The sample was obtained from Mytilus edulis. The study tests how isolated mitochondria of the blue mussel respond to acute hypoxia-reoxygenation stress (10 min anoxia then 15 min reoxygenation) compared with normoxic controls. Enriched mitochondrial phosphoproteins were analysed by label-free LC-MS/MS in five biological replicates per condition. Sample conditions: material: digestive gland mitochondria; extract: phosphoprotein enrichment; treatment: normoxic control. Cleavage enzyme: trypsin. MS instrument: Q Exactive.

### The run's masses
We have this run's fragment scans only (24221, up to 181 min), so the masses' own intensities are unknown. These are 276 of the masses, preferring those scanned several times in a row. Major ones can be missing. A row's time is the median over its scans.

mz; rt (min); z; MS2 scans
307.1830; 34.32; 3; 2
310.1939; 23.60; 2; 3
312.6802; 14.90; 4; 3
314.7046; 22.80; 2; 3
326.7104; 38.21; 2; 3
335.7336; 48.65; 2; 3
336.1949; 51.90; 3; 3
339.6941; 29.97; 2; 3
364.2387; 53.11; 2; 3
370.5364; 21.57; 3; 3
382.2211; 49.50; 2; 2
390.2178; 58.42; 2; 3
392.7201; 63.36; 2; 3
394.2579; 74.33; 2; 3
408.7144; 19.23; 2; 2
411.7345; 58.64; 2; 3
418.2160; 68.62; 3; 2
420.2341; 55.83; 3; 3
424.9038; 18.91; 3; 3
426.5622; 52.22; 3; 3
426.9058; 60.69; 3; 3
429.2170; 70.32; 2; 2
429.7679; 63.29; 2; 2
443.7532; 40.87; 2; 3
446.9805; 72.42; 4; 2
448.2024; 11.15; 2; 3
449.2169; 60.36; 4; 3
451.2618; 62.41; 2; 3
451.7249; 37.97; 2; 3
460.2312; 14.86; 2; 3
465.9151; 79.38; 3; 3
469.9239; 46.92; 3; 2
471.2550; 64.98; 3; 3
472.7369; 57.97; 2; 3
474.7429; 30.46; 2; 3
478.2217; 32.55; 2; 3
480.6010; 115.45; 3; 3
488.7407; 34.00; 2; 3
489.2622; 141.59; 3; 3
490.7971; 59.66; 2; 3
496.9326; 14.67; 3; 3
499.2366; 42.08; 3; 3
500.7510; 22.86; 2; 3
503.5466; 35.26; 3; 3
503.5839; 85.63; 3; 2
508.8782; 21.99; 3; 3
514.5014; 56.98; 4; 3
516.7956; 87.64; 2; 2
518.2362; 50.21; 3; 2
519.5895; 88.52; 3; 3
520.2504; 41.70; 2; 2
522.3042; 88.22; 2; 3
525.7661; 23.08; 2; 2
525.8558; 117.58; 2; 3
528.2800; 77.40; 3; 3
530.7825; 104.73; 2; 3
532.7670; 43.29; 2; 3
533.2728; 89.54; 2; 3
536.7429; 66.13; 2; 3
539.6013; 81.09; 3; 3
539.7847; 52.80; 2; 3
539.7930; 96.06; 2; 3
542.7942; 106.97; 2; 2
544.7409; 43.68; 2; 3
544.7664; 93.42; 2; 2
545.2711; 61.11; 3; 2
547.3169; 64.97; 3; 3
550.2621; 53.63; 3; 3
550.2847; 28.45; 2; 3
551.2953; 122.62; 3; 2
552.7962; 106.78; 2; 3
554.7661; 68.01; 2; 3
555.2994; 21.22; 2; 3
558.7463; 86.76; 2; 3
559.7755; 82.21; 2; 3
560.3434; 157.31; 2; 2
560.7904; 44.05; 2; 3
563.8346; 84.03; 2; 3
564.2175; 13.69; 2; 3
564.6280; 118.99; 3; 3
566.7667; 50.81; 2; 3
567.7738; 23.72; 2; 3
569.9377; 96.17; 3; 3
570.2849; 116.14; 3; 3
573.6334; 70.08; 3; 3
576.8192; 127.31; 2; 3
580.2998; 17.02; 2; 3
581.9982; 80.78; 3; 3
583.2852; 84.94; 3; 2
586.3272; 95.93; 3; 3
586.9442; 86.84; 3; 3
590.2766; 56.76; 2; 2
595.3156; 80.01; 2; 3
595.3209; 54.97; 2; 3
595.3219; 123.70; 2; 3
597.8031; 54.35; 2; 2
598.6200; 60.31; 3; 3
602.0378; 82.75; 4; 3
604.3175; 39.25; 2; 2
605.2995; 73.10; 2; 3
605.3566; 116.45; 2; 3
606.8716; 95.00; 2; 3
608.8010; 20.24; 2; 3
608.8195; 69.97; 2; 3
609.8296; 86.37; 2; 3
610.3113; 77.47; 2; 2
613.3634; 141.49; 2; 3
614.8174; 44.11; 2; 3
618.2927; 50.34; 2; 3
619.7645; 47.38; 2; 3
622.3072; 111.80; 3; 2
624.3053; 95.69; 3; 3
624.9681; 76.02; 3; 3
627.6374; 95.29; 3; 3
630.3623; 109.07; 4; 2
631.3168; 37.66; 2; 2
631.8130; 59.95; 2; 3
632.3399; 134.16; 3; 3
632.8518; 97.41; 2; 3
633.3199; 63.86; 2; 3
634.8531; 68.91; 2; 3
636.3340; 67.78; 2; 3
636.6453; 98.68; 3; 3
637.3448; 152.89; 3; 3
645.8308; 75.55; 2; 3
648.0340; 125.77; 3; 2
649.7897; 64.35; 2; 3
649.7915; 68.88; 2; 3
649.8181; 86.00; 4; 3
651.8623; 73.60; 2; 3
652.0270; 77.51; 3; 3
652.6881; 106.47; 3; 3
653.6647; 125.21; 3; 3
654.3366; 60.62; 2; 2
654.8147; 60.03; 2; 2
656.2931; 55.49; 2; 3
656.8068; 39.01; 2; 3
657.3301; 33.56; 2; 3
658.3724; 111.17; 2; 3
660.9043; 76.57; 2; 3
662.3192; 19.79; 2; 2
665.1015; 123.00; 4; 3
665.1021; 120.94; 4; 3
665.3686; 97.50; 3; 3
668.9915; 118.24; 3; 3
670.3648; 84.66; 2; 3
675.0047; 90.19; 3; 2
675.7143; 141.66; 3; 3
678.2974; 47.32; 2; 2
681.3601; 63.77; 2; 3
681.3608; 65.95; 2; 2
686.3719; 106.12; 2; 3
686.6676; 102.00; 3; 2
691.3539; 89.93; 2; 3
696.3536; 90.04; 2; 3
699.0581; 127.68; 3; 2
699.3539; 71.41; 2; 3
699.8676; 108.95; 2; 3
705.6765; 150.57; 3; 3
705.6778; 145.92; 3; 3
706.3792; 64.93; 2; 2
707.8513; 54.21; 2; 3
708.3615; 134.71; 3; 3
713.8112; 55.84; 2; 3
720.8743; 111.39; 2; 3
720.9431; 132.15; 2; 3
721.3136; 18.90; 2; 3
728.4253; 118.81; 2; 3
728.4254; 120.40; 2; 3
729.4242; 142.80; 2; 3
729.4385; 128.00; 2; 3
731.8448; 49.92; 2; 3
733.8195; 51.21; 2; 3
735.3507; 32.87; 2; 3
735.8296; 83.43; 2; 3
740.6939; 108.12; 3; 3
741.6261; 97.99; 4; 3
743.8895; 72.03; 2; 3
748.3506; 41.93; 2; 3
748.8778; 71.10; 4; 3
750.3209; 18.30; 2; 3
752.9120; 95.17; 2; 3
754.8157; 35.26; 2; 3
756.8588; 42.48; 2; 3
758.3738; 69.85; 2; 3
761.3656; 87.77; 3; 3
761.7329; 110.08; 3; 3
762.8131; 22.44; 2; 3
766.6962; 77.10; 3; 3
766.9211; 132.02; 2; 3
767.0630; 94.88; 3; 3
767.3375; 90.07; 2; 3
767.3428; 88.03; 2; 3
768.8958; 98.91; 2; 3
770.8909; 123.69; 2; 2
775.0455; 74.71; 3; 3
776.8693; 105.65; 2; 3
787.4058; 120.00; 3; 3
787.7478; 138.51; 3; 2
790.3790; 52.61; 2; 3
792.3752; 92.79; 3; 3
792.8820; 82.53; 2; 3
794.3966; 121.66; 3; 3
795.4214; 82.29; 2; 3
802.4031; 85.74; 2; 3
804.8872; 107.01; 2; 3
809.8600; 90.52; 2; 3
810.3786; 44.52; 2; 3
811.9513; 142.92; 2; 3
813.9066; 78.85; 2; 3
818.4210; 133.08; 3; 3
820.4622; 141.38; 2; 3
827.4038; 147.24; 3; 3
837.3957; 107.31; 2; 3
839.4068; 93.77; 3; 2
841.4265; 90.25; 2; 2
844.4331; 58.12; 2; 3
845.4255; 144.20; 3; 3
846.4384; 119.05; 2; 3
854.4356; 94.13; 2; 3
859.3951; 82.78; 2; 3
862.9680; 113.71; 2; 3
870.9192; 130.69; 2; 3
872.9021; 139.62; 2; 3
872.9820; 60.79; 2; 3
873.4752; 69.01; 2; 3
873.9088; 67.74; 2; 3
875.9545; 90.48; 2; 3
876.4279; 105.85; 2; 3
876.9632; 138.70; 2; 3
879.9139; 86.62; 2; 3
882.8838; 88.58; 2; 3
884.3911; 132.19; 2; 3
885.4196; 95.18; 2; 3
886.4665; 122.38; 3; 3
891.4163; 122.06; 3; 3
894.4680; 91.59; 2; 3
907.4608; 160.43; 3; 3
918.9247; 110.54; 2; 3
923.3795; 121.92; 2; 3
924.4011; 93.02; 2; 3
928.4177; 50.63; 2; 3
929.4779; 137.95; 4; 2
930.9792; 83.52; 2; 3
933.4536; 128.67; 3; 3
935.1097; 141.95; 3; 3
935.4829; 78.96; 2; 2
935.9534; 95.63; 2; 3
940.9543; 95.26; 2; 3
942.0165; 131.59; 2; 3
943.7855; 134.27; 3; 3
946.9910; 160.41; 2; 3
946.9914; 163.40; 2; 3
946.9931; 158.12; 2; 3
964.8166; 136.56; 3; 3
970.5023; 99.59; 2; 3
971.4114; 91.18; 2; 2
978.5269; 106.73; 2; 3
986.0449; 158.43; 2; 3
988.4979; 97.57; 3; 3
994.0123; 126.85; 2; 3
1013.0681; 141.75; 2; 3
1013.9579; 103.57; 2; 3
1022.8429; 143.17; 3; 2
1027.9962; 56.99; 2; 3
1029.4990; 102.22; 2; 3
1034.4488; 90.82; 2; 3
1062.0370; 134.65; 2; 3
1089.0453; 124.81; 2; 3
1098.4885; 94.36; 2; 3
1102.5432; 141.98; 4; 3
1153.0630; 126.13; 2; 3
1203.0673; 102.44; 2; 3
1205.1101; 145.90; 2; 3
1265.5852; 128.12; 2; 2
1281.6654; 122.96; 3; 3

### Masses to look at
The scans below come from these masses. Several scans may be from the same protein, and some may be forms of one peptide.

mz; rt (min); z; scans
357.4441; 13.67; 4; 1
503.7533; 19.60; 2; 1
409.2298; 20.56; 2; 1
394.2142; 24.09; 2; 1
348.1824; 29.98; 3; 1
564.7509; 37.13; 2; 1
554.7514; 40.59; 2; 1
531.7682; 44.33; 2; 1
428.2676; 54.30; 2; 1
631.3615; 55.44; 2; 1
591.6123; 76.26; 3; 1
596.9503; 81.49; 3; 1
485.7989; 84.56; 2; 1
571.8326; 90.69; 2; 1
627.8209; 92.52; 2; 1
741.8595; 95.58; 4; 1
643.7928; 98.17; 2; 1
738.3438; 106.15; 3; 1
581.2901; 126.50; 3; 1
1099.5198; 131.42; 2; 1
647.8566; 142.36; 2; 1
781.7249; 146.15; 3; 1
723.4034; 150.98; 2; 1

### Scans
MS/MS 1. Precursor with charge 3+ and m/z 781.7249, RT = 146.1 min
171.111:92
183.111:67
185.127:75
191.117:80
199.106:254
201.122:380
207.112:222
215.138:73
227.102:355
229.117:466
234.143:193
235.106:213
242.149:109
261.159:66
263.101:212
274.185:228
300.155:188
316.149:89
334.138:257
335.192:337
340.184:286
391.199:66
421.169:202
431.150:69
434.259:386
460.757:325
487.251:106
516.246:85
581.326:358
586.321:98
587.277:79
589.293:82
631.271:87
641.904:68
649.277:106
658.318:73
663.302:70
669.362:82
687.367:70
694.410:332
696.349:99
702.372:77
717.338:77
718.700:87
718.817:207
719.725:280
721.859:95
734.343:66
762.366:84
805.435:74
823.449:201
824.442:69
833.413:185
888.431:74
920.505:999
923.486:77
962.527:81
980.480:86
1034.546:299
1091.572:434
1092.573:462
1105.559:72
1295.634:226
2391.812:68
Peak assignments: no assignments
Peptide candidates: unassigned

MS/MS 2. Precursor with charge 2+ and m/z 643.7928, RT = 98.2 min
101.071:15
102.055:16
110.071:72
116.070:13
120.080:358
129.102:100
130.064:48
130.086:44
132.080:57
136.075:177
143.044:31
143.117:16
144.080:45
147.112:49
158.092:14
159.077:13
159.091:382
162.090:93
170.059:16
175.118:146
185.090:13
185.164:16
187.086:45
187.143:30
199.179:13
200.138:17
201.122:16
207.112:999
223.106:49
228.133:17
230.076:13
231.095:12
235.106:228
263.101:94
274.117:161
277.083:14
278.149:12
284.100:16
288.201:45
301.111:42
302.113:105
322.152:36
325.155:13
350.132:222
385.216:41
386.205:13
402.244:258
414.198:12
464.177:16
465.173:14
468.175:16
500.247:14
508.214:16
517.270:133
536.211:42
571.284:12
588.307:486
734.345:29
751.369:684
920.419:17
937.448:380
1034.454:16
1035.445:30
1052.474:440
Peak assignments:
ion	m/z
a2	207.112
y6	751.369
y5	588.307
y8	1052.474
imm(W)	159.091
y7	937.448
imm(F)	120.080
y3	402.244
b2	235.106
b3	350.132
imm(Y)	136.075
int. DW-CO	274.117
y1	175.118
y4	517.270
int. DW	302.113
int. FD	263.101
y2	288.201
b4	536.211
int. ADN	301.111
y3-NH3	385.216
y8-NH3	1035.445
y6-NH3	734.345
int. NI	228.133
int. NI-CO	200.138
y7-NH3	920.419
y8-H2O	1034.454
int. YADN	464.177
a4	508.214
y1-NH3	158.092
int. DWY	465.173
y4-NH3	500.247
int. DN	230.076
int. ADNI	414.198
y5-NH3	571.284
Peptide candidates:
1) SFDWYADNIR [almost certain]

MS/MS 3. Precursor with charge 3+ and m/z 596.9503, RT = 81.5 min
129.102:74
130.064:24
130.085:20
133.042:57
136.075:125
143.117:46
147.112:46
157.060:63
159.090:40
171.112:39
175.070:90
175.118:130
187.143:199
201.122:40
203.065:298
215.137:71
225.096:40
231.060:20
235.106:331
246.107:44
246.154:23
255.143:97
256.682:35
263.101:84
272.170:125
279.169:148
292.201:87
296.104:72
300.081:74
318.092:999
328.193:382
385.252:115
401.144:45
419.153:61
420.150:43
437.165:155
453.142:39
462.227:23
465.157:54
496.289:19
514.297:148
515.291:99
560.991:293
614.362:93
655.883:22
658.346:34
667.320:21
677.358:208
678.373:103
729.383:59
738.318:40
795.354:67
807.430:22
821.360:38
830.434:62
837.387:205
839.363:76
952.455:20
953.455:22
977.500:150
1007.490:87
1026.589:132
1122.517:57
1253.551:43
Peak assignments:
ion	m/z
y5	677.358
y6	837.387
y4	514.297
y1	175.118
imm(Y)	136.075
y2	272.170
y3	385.252
y2-NH3	255.143
y8	1007.490
b8	839.363
y9	1122.517
imm(C(cam))	133.042
y10	1253.551
a2	171.112
int. C[Carbamidomethyl]YE	453.142
b8-H2O	821.360
b9 13C	953.455
b6	667.320
b9	952.455
y4-H2O	496.289
Peptide candidates:
1) TPLSHMN[Deamidated]GIC[Carbamidomethyl]YEIPR [almost certain]

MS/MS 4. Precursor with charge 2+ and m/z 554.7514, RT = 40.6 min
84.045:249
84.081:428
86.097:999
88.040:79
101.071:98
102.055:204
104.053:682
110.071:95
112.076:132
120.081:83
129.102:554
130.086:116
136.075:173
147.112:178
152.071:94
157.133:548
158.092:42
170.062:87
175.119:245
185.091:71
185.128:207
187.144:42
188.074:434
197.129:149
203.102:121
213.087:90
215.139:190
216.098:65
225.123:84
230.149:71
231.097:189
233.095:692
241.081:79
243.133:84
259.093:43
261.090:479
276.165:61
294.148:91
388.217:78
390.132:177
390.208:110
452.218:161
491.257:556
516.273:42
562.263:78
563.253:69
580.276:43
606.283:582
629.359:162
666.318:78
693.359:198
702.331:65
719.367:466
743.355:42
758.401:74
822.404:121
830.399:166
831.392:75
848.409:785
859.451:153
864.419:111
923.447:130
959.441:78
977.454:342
Peak assignments:
ion	m/z
imm(L/I)	86.097
y7	848.409
a2	233.095
imm(M)	104.053
y5	606.283
y4	491.257
b2	261.090
y6	719.367
y8	977.454
imm(E-H2O)	84.045
y1	175.119
imm(E)	102.055
int. EL-CO	215.139
int. EE-CO	231.097
b3	390.132
y7-H2O	830.399
y3	390.208
int. EL-H2O	225.123
int. EL	243.133
imm(D)	88.040
int. EE-H2O	241.081
y8-H2O	959.441
int. TN	216.098
y2	276.165
int. EE	259.093
y1-NH3	158.092
Peptide candidates:
1) MEELDTNTR [almost certain]

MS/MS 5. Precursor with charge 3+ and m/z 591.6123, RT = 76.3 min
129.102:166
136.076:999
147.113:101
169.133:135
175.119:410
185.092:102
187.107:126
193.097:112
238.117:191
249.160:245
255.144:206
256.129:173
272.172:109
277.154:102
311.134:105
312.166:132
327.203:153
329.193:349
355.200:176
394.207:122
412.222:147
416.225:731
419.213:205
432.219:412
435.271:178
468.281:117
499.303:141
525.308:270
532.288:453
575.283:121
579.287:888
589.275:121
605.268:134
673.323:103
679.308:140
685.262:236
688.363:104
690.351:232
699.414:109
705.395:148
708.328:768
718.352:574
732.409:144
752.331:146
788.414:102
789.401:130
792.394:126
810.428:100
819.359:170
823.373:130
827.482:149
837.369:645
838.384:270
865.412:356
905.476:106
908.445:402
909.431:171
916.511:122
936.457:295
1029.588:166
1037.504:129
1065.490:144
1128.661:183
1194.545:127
Peak assignments:
ion	m/z
imm(Y)	136.076
y5	579.287
y6	708.328
y4	416.225
y7	837.369
b6	718.352
b4	532.288
y1	175.119
b7	865.412
y3	329.193
b8	936.457
a6	690.351
y2-NH3	255.144
y7-H2O	819.359
b9	1065.490
b11(2+)	679.308
y3-NH3	312.166
a9	1037.504
b10	1194.545
y2	272.172
Peptide candidates:
1) IFRN[Deamidated]GEFAEEYSGPR [highly likely]

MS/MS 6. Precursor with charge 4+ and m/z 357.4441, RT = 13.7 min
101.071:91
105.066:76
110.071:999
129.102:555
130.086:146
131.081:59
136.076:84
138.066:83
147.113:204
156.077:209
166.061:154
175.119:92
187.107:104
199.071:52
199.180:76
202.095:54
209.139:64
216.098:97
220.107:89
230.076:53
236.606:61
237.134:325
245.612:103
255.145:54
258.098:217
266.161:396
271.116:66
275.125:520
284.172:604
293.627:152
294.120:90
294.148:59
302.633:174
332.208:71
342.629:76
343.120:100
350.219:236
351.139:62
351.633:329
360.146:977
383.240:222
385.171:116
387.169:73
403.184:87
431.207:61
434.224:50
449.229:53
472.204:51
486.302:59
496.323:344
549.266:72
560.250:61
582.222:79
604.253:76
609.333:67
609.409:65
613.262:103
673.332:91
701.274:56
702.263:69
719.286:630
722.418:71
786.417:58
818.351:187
Peak assignments:
ion	m/z
imm(H)	110.071
b6(2+)	360.146
b6	719.286
y2	284.172
y1-H2O	129.102
b2	275.125
y2-H2O	266.161
y4	496.323
b6-NH3(2+)	351.633
int. VH	237.134
int. LVH	350.219
y3	383.240
y1	147.113
b7	818.351
b5(2+)	302.633
b5-H2O(2+)	293.627
y1-NH3	130.086
b3-H2O	385.171
b4(2+)	245.612
int. QS	216.098
imm(Q)	101.071
b5-NH3(2+)	294.120
b3	403.184
b2(2+)	138.066
b5	604.253
b6-NH3	702.263
y5	609.409
int. VH-CO	209.139
b6-H2O(2+)	351.139
b4-H2O(2+)	236.606
b6-H2O	701.274
b3(2+)	202.095
int. ND	230.076
b4-H2O	472.204
Peptide candidates:
1) HHQSNDVILVHK [almost certain]
Further peaks fit a co-eluting peptide: ASQILEHM[Oxidation]K/3 at m/z 358.19, with y2 294.148, y3 431.207, y4 560.250, y5 673.332, y6 786.417

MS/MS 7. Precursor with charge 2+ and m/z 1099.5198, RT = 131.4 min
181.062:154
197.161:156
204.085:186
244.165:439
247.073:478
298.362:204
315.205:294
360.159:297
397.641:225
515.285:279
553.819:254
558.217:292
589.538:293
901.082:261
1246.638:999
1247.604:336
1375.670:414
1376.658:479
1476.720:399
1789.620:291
Peak assignments:
ion	m/z
y13	1246.638
b2	247.073
y2	244.165
y14	1375.670
b3	360.159
y3	315.205
b5-H2O	558.217
y5	515.285
Peptide candidates:
1) DMLSEFVEGSTQTGTVAEAPK selected as M+1 [highly likely]

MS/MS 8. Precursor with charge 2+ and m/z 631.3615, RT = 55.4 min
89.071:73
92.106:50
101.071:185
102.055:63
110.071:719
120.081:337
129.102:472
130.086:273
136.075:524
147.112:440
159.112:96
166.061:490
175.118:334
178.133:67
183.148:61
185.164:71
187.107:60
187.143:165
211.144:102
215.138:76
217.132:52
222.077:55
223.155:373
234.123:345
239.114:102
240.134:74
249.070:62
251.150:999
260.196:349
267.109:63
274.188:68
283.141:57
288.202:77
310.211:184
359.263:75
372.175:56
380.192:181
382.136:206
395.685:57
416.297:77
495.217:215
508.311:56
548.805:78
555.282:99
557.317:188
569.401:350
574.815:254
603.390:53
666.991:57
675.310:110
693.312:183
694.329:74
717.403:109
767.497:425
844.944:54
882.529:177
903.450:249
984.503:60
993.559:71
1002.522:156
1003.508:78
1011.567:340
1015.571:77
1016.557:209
Peak assignments:
ion	m/z
b2	251.150
imm(H)	110.071
y1-H2O	129.102
y1	147.112
y7	767.497
a2	223.155
y5	569.401
y2	260.196
y9	1011.567
y1-NH3	130.086
y10(2+)	574.815
b8	903.450
b4	495.217
int. HED	382.136
int. PIV	310.211
b6	693.312
b3	380.192
y8	882.529
b9	1002.522
b6-H2O	675.310
int. PI	211.144
int. HE-CO	239.114
y3	359.263
y9-H2O	993.559
imm(E)	102.055
int. HE	267.109
int. PI-CO	183.148
b9-H2O	984.503
b7(2+)	395.685
int. PTPIV	508.311
Peptide candidates:
1) LHEDPTPIVLK [almost certain]

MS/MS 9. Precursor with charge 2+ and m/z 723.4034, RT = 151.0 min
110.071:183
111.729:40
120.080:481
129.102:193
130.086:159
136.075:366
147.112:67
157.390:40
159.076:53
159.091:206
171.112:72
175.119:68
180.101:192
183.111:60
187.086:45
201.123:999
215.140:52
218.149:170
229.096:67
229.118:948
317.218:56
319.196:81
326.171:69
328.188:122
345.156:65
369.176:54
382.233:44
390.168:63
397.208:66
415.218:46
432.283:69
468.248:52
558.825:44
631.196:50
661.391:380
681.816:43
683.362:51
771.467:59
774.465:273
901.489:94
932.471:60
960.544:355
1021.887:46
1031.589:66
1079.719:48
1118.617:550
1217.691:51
Peak assignments:
ion	m/z
a2	201.123
b2	229.118
y10	1118.617
y6	661.391
y8	960.544
y7	774.465
imm(W)	159.091
y1-H2O	129.102
y2	218.149
y1-NH3	130.086
b3	328.188
y3	319.196
y4	432.283
y1	147.112
b4-H2O	397.208
y9	1031.589
int. SAW	345.156
int. SA	159.076
int. LT	215.140
b5-H2O	468.248
y11	1217.691
b4	415.218
Peptide candidates:
1) DLVSAWLTQLTAK [almost certain]

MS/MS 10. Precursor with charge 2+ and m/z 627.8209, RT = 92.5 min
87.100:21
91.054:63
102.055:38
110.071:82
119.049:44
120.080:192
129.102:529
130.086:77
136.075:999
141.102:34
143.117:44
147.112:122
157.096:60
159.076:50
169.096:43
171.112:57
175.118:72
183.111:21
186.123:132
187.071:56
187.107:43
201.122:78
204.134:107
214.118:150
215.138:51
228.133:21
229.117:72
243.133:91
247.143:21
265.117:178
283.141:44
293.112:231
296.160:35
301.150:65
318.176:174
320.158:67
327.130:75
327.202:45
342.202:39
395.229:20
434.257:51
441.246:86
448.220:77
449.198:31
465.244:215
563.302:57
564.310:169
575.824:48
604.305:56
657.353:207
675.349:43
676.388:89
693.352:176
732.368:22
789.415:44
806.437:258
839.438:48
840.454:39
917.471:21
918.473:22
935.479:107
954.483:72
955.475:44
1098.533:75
Peak assignments:
ion	m/z
imm(Y)	136.075
a2	129.102
y7	806.437
int. YE	293.112
y4	465.244
imm(F)	120.080
int. YE-CO	265.117
y6	693.352
y3	318.176
y5	564.310
y2-H2O	186.123
y1	147.112
y2	204.134
y8	935.479
int. EL	243.133
int. EV-CO	201.122
y1-NH3	130.086
y4-NH3	448.220
y9	1098.533
int. EV	229.117
b3	320.158
y3-NH3	301.150
b2	157.096
int. EL-CO	215.138
y7-NH3	789.415
y2-NH3	187.107
y6-H2O	675.349
int. LEV	342.202
imm(E)	102.055
b4	449.198
y8-H2O 13C	918.473
int. VF	247.143
y8-H2O	917.471
Peptide candidates:
1) GVYELEVFNGK [almost certain]

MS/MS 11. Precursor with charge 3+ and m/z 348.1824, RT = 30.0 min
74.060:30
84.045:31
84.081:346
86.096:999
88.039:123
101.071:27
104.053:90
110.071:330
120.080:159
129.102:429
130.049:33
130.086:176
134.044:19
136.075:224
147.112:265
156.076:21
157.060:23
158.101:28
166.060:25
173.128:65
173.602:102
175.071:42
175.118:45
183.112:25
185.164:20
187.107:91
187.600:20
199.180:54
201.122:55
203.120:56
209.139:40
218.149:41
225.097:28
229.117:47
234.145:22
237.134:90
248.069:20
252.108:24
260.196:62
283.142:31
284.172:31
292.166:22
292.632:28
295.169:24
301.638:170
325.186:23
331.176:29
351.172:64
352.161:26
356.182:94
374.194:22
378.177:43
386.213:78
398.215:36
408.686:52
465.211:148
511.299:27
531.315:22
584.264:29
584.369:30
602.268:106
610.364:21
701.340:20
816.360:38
Peak assignments:
ion	m/z
imm(L/I)	86.096
y1-H2O	129.102
imm(K-NH3)	84.081
imm(H)	110.071
y1	147.112
y1-NH3	130.086
y5(2+)	301.638
y4	465.211
imm(D)	88.039
y5	602.268
int. VH	237.134
y6(2+)	351.172
y2-NH3	201.122
a2	199.180
y7(2+)	408.686
int. LD	229.117
y3	378.177
y2	218.149
int. VH-CO	209.139
y7	816.360
y1(2+)	74.060
y5-H2O	584.264
y5-H2O(2+)	292.632
int. HS	225.097
int. DVH	352.161
int. SC[Carbamidomethyl]	248.069
y6	701.340
Peptide candidates:
1) LLDVHSC[Carbamidomethyl]AK [almost certain]

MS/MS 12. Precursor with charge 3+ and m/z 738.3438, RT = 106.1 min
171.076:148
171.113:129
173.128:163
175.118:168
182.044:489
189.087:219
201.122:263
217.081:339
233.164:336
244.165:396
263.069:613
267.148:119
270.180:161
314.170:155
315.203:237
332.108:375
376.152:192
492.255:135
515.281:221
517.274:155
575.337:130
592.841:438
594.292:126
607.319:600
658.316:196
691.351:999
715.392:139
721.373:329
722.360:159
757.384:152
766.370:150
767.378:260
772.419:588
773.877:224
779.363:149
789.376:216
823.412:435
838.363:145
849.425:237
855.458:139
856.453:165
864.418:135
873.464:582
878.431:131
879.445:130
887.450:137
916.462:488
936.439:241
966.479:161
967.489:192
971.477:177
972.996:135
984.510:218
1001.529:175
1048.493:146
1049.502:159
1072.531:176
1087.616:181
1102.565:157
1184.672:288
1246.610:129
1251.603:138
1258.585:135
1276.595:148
Peak assignments:
ion	m/z
b2	263.069
y8	772.419
y9	873.464
y2	244.165
y3	315.203
y5	515.281
b3	376.152
y10	1001.529
y20(2+)	1049.502
y11	1102.565
b7	838.363
y7	715.392
y9-H2O	855.458
y10-H2O(2+)	492.255
y13	1246.610
Peptide candidates:
1) DM[Oxidation]LSEFVEGSTQTGTVAEAPK [almost certain]

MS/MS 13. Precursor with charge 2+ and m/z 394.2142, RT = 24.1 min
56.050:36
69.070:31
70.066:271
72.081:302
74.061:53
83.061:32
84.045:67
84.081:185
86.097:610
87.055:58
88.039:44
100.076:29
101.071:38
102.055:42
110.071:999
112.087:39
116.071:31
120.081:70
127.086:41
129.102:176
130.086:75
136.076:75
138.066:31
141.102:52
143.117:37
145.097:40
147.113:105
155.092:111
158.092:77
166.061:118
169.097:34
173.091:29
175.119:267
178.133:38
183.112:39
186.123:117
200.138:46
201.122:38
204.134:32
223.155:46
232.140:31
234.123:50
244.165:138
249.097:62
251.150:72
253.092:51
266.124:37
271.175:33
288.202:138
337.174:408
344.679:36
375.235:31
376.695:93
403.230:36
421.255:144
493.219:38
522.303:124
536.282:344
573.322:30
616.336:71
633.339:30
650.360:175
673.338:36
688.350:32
Peak assignments: no assignments
Peptide candidates: no peptide assigned

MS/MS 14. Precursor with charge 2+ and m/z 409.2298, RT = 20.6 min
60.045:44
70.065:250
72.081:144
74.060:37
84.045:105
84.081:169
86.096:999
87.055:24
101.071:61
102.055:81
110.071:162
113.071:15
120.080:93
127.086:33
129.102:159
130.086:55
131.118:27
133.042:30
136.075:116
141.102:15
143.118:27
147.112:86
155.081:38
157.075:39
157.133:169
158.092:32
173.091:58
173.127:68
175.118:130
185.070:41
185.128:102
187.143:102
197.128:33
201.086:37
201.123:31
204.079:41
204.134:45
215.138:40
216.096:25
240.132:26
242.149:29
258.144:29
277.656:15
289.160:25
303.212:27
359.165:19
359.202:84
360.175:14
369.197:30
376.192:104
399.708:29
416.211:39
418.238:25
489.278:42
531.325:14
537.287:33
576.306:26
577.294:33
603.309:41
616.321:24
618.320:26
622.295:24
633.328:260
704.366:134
Peak assignments:
ion	m/z
imm(L/I)	86.096
y7	633.328
a2	157.133
y8	704.366
y1	175.118
y4	376.192
b2	185.128
int. SI-CO	173.127
imm(S)	60.045
y5	489.278
y1-NH3	158.092
int. SI	201.123
b3	242.149
int. GSI	258.144
y6	576.306
int. GSI-H2O	240.132
y3	289.160
int. AGS	216.096
y4-NH3	359.165
Peptide candidates:
1) LAGSISGGR [almost certain]

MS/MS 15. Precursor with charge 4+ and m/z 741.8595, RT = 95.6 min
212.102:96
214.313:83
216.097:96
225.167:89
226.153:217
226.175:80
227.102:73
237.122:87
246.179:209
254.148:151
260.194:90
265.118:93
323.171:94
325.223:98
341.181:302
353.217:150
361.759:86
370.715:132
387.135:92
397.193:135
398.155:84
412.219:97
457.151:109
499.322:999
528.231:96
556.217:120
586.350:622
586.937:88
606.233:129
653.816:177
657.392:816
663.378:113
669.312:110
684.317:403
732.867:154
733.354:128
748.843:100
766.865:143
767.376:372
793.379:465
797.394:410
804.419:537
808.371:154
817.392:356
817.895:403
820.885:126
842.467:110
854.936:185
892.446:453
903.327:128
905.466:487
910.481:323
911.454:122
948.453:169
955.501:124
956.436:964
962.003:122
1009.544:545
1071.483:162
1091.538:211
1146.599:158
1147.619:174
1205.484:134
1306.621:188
Peak assignments:
ion	m/z
y5	499.322
b16(2+)	956.436
y7	657.392
y6	586.350
b9	1009.544
y8	804.419
y9	905.466
b7	797.394
b6	684.317
b14(2+) 13C	817.895
b14(2+)	817.392
b8	910.481
b3	341.181
b2	226.153
y2	246.179
b11	1306.621
b11(2+)	653.816
b18-H2O(2+)	1071.483
b10	1146.599
b14-H2O(2+)	808.371
int. PGV	254.148
int. PGVV	353.217
b13(2+)	766.865
int. PETYD	606.233
y15-NH3(2+)	820.885
int. PDDEV	556.217
int. PDDE	457.151
b3-H2O	323.171
int. TY	265.118
int. TY-CO	237.122
int. PE	227.102
Peptide candidates:
1) KPDDEVILVHC[Carbamidomethyl]PETYDFTM[Oxidation]ASPGVVK selected as M+1 [almost certain]

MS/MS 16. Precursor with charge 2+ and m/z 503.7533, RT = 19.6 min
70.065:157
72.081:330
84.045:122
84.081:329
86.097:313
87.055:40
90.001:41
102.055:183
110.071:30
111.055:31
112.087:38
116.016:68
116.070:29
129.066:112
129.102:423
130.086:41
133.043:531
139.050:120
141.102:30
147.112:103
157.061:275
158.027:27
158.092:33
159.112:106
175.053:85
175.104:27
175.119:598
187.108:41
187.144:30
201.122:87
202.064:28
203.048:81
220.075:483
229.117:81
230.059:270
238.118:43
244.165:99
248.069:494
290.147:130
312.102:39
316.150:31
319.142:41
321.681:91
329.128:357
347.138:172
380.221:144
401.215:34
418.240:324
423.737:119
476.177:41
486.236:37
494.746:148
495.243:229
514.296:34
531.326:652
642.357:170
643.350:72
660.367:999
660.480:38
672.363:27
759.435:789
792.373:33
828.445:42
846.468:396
Peak assignments:
ion	m/z
y5	660.367
y6	759.435
y4	531.326
y1	175.119
a1	133.043
b2	248.069
a2	220.075
y7	846.468
b3-H2O	329.128
imm(V)	72.081
imm(K-NH3)	84.081
y3	418.240
imm(L/I)	86.097
b2-H2O	230.059
parent-NH3(2+)	495.243
imm(E)	102.055
b3	347.138
y5-H2O	642.357
parent-H2O(2+)	494.746
y6(2+)	380.221
y2	290.147
imm(E-H2O)	84.045
y7(2+)	423.737
int. SV-CO	159.112
y5-H2O(2+)	321.681
int. VE-CO	201.122
int. VE	229.117
int. SV	187.108
b4	476.177
a3	319.142
imm(R-NH3)	112.087
y3-NH3	401.215
y4-NH3	514.296
y1-NH3	158.092
int. SVE	316.150
Peptide candidates:
1) C[Carbamidomethyl]SVELKDR [almost certain]

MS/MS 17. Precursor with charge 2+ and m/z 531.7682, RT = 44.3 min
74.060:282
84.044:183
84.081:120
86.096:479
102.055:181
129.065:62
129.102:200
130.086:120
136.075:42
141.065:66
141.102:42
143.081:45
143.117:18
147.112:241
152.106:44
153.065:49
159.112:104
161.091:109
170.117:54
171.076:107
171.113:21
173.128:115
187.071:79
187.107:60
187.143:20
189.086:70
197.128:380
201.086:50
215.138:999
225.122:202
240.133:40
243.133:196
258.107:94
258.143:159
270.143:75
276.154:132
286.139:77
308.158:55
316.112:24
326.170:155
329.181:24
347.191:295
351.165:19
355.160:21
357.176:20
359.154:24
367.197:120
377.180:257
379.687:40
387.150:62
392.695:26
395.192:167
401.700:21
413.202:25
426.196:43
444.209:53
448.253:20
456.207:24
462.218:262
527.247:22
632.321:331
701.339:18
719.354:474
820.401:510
Peak assignments:
ion	m/z
a2	215.138
y8	820.401
imm(L/I)	86.096
y7	719.354
y6	632.321
y3	347.191
imm(T)	74.060
y4	462.218
y1	147.112
b2-H2O	225.122
y1-H2O	129.102
b2	243.133
imm(E-H2O)	84.044
a1	102.055
y2-H2O	258.143
b3-H2O	326.170
y2	276.154
imm(K-NH3)	84.081
y1-NH3	130.086
int. TS-CO	161.091
int. TS-H2O	171.076
int. SV-CO	159.112
int. ADA	258.107
int. AD	187.071
int. VAD	286.139
int. TS	189.086
int. ADAE	387.150
int. SV	187.107
y4-H2O	444.209
int. AE	201.086
b4-H2O	413.202
int. DAE	316.112
y3-H2O	329.181
int. VA	171.113
y8-H2O(2+)	401.700
int. VADA	357.176
y7-H2O	701.339
int. VA-CO	143.117
Peptide candidates:
1) ELTSVADAEK [almost certain]

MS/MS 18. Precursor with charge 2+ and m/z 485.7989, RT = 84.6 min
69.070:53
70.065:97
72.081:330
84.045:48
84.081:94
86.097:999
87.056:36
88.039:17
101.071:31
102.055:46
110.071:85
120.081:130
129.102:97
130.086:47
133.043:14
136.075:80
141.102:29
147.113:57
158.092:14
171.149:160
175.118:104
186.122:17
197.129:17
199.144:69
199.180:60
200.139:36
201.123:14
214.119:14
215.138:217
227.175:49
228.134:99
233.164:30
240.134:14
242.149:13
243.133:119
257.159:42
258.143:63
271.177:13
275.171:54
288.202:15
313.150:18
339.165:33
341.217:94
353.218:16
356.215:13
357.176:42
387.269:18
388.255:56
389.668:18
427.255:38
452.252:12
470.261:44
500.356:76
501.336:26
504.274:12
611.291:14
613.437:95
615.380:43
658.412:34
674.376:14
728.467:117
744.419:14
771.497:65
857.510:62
Peak assignments:
ion	m/z
imm(L/I)	86.097
a2	215.138
b2	243.133
y6	728.467
int. LN	228.134
y1-H2O	129.102
int. LNL	341.217
imm(K-NH3)	84.081
y2-NH3	258.143
y7	857.510
int. LL-CO	199.180
y1	147.113
y3	388.255
y2	275.171
int. LL	227.175
imm(E-H2O)	84.045
y1-NH3	130.086
imm(E)	102.055
b4	470.261
y5	615.380
y2-H2O	257.159
int. ELN	357.176
imm(N)	87.056
int. LN-CO	200.139
int. ELN-H2O	339.165
imm(Q)	101.071
y4	501.336
int. LQ	242.149
b3	356.215
b4-H2O	452.252
Peptide candidates:
1) IELNLLQK [almost certain]

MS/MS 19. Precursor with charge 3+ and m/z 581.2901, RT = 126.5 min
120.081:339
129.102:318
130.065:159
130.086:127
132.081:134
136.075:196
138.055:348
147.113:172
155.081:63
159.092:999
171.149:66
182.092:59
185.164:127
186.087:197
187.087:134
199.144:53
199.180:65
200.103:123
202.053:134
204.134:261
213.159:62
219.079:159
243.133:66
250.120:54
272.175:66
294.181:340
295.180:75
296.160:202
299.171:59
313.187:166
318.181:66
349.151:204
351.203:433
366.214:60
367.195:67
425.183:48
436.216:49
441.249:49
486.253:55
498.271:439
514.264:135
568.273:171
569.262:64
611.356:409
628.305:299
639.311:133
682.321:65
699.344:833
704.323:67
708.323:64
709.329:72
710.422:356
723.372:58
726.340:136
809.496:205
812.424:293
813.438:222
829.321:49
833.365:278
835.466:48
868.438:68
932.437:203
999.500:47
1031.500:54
Peak assignments:
ion	m/z
imm(W)	159.092
y6	699.344
y3	351.203
imm(F)	120.081
y1-H2O	129.102
y5	628.305
y7	812.424
y2	204.134
int. ANY	349.151
b3-NH3	296.160
int. AN	186.087
imm(Y)	136.075
y1	147.113
b6-H2O	568.273
b3	313.187
b8-H2O	726.340
y4	514.264
b7-H2O	639.311
y1-NH3	130.086
b2	200.103
b3-H2O	295.180
b4-NH3	367.195
y6-NH3	682.321
b6-NH3	569.262
b4-H2O	366.214
b2-H2O	182.092
int. IAN	299.171
int. NYF	425.183
Peptide candidates:
1) QALASDASWIANYFGK [almost certain]

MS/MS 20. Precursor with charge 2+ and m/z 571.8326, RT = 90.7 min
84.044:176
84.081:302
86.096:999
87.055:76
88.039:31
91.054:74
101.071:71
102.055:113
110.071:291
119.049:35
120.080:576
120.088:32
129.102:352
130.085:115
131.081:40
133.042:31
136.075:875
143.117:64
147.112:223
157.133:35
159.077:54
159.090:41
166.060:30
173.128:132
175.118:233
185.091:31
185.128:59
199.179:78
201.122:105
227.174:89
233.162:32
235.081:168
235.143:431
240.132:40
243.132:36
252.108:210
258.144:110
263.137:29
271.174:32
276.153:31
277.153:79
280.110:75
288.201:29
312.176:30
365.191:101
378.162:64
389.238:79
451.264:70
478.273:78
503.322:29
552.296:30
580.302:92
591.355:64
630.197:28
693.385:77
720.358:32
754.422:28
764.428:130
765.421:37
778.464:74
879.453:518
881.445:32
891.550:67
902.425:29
Peak assignments:
ion	m/z
imm(L/I)	86.096
imm(Y)	136.075
y1-H2O	129.102
imm(K-NH3)	84.081
imm(H)	110.071
y1	147.112
b2	252.108
imm(E-H2O)	84.044
b2-NH3	235.081
y1-NH3	130.085
imm(E)	102.055
y2-H2O	258.144
b3	365.191
int. IL	227.174
y3	389.238
int. LY	277.153
b4	478.273
int. IL-CO	199.179
a1	87.055
y6	778.464
y7	891.550
int. LE	243.132
y2	276.153
int. ILYL	503.322
b6	754.422
Peptide candidates:
1) NHILYLLEK [highly likely]

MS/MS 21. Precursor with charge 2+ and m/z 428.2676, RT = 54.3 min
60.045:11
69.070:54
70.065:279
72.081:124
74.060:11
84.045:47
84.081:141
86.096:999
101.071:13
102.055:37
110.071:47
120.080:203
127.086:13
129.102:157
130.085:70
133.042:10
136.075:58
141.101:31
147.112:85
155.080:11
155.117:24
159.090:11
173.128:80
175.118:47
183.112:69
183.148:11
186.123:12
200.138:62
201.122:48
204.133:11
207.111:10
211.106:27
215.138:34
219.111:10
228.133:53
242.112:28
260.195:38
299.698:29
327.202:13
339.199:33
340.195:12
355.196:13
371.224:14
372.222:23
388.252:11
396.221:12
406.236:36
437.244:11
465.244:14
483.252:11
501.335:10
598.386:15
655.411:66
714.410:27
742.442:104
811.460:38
Peak assignments:
ion	m/z
imm(L/I)	86.096
imm(P)	70.065
y1-H2O	129.102
imm(K-NH3)	84.081
y7	742.442
y1	147.112
a2	173.128
y1-NH3	130.085
b2-H2O	183.112
y6	655.411
b2	201.122
imm(Q-NH3)	84.045
y2	260.195
int. PLQ	339.199
y5(2+)	299.698
int. SGP	242.112
y5	598.386
y3-NH3	371.224
imm(Q)	101.071
b4	355.196
a4	327.202
int. GP-CO	127.086
int. GPLQ	396.221
imm(S)	60.045
y3	388.252
int. GP	155.080
y4	501.335
Peptide candidates:
1) ISGPLQIK [almost certain]

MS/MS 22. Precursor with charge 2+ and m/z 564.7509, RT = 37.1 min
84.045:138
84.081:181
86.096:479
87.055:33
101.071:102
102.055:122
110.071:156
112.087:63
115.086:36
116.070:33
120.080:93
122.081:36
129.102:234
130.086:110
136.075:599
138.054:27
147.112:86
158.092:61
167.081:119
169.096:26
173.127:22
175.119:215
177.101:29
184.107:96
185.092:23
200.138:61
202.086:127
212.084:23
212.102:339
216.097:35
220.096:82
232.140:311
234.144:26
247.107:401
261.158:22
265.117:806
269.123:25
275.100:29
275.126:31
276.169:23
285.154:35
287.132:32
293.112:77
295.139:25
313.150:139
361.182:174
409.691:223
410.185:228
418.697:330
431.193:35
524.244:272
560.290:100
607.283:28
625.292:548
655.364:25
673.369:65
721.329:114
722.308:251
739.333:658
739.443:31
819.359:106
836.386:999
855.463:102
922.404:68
Peak assignments:
ion	m/z
y7	836.386
a2	265.117
y6	739.333
imm(Y)	136.075
y5	625.292
int. PN	212.102
y7(2+)	418.697
y2	232.140
y4	524.244
y6-NH3	722.308
y7-NH3(2+)	410.185
y7-H2O(2+)	409.691
y1	175.119
y3	361.182
y5(2+)	313.150
imm(E-H2O)	84.045
a1	102.055
y6-H2O	721.329
y7-NH3	819.359
int. PN-CO	184.107
b2	293.112
imm(R-NH3)	112.087
y1-NH3	158.092
int. NT	216.097
imm(N)	87.055
b2-H2O	275.100
y5-H2O	607.283
Peptide candidates:
1) EYPNTYEGR [almost certain]

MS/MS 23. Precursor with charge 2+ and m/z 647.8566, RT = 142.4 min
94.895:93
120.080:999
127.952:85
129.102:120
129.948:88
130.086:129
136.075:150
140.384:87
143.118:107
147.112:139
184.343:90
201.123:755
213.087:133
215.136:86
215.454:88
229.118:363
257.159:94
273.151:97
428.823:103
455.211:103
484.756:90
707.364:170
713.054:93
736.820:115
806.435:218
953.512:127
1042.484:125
Peak assignments:
ion	m/z
imm(F)	120.080
a2	201.123
b2	229.118
y8	806.435
y7	707.364
y1	147.112
y1-NH3	130.086
y9	953.512
y1-H2O	129.102
Peptide candidates:
1) DILFVDGFGLAK [highly likely]

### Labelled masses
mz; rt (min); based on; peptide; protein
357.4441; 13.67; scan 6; HHQSNDVILVHK; BLNK (A0A8S3R6I0)
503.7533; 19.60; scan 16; C[Carbamidomethyl]SVELKDR; 3-methyl-2-oxobutanoate dehydrogenase (2-methylpropanoyl-transferring) (A0A8S3SDW7)
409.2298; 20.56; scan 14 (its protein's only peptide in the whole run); LAGSISGGR; UFL1 (A0A8S3UB82) (rests on one peptide)
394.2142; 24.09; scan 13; unassigned; -
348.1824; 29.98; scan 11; LLDVHSC[Carbamidomethyl]AK; Guanylate cyclase (A0A8S3RGD5)
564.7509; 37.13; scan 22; EYPNTYEGR; Guanylate cyclase (A0A8S3RGD5)
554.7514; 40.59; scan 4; MEELDTNTR; ABCD2 (A0A8S3SJM0)
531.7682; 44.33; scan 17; ELTSVADAEK; protein disulfide-isomerase (A0A8S3QTX6)
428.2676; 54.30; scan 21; ISGPLQIK; ABCD2 (A0A8S3SJM0)
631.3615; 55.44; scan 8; LHEDPTPIVLK; Phospholipid-transporting ATPase (A0A8S3QKG6)
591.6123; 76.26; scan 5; IFRN[Deamidated]GEFAEEYSGPR; protein disulfide-isomerase (A0A8S3QTX6)
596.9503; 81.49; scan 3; TPLSHMN[Deamidated]GIC[Carbamidomethyl]YEIPR; Uncharacterized protein (A0A8S3USZ6)
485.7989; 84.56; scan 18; IELNLLQK; ABCD2 (A0A8S3SJM0)
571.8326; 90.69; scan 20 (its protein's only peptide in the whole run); NHILYLLEK; RNA helicase (A0A8S3VD49) (rests on one peptide)
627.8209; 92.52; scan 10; GVYELEVFNGK; NIPSNAP domain-containing protein (A0A8S3UX47)
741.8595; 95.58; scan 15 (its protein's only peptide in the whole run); KPDDEVILVHC[Carbamidomethyl]PETYDFTM[Oxidation]ASPGVVK selected as M+1; UspA domain-containing protein (A0A8S3RL47) (rests on one peptide)
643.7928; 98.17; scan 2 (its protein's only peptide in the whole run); SFDWYADNIR; UspA domain-containing protein (A0A8S3RL47) (rests on one peptide)
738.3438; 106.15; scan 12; DM[Oxidation]LSEFVEGSTQTGTVAEAPK; PURA (A0A8S3SWU9)
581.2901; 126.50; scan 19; QALASDASWIANYFGK; NIPSNAP domain-containing protein (A0A8S3UX47)
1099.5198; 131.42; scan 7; DMLSEFVEGSTQTGTVAEAPK selected as M+1; PURA (A0A8S3SWU9)
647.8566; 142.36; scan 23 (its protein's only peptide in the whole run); DILFVDGFGLAK; PTHR1 (A0A8S3PM08) (rests on one peptide)
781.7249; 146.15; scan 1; unassigned; -
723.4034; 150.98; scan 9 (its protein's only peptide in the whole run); DLVSAWLTQLTAK; BOS complex subunit NCLN (A0A8S3QNS1) (rests on one peptide)

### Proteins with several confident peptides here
- Scans 2 and 15: 2 peptides of UspA domain-containing protein (MEDL_21699, A0A8S3RL47). These scans cover residues 22-57 of its 238 residues.
- Scans 4, 18 and 21: 3 peptides of ABCD2 (MEDL_32465, A0A8S3SJM0). These scans cover residues 308-315, 455-462 and 690-698 of its 740 residues.
- Scans 5 and 17: 2 peptides of protein disulfide-isomerase (MEDL_14712, A0A8S3QTX6). These scans cover residues 299-313 and 332-341 of its 1576 residues.
- Scans 10 and 19: 2 peptides of NIPSNAP domain-containing protein (MEDL_61900, A0A8S3UX47). These scans cover residues 98-113 and 141-151 of its 216 residues.
- Scans 11 and 22: 2 peptides of Guanylate cyclase (MEDL_20073, A0A8S3RGD5). These scans cover residues 123-131 and 304-312 of its 1636 residues.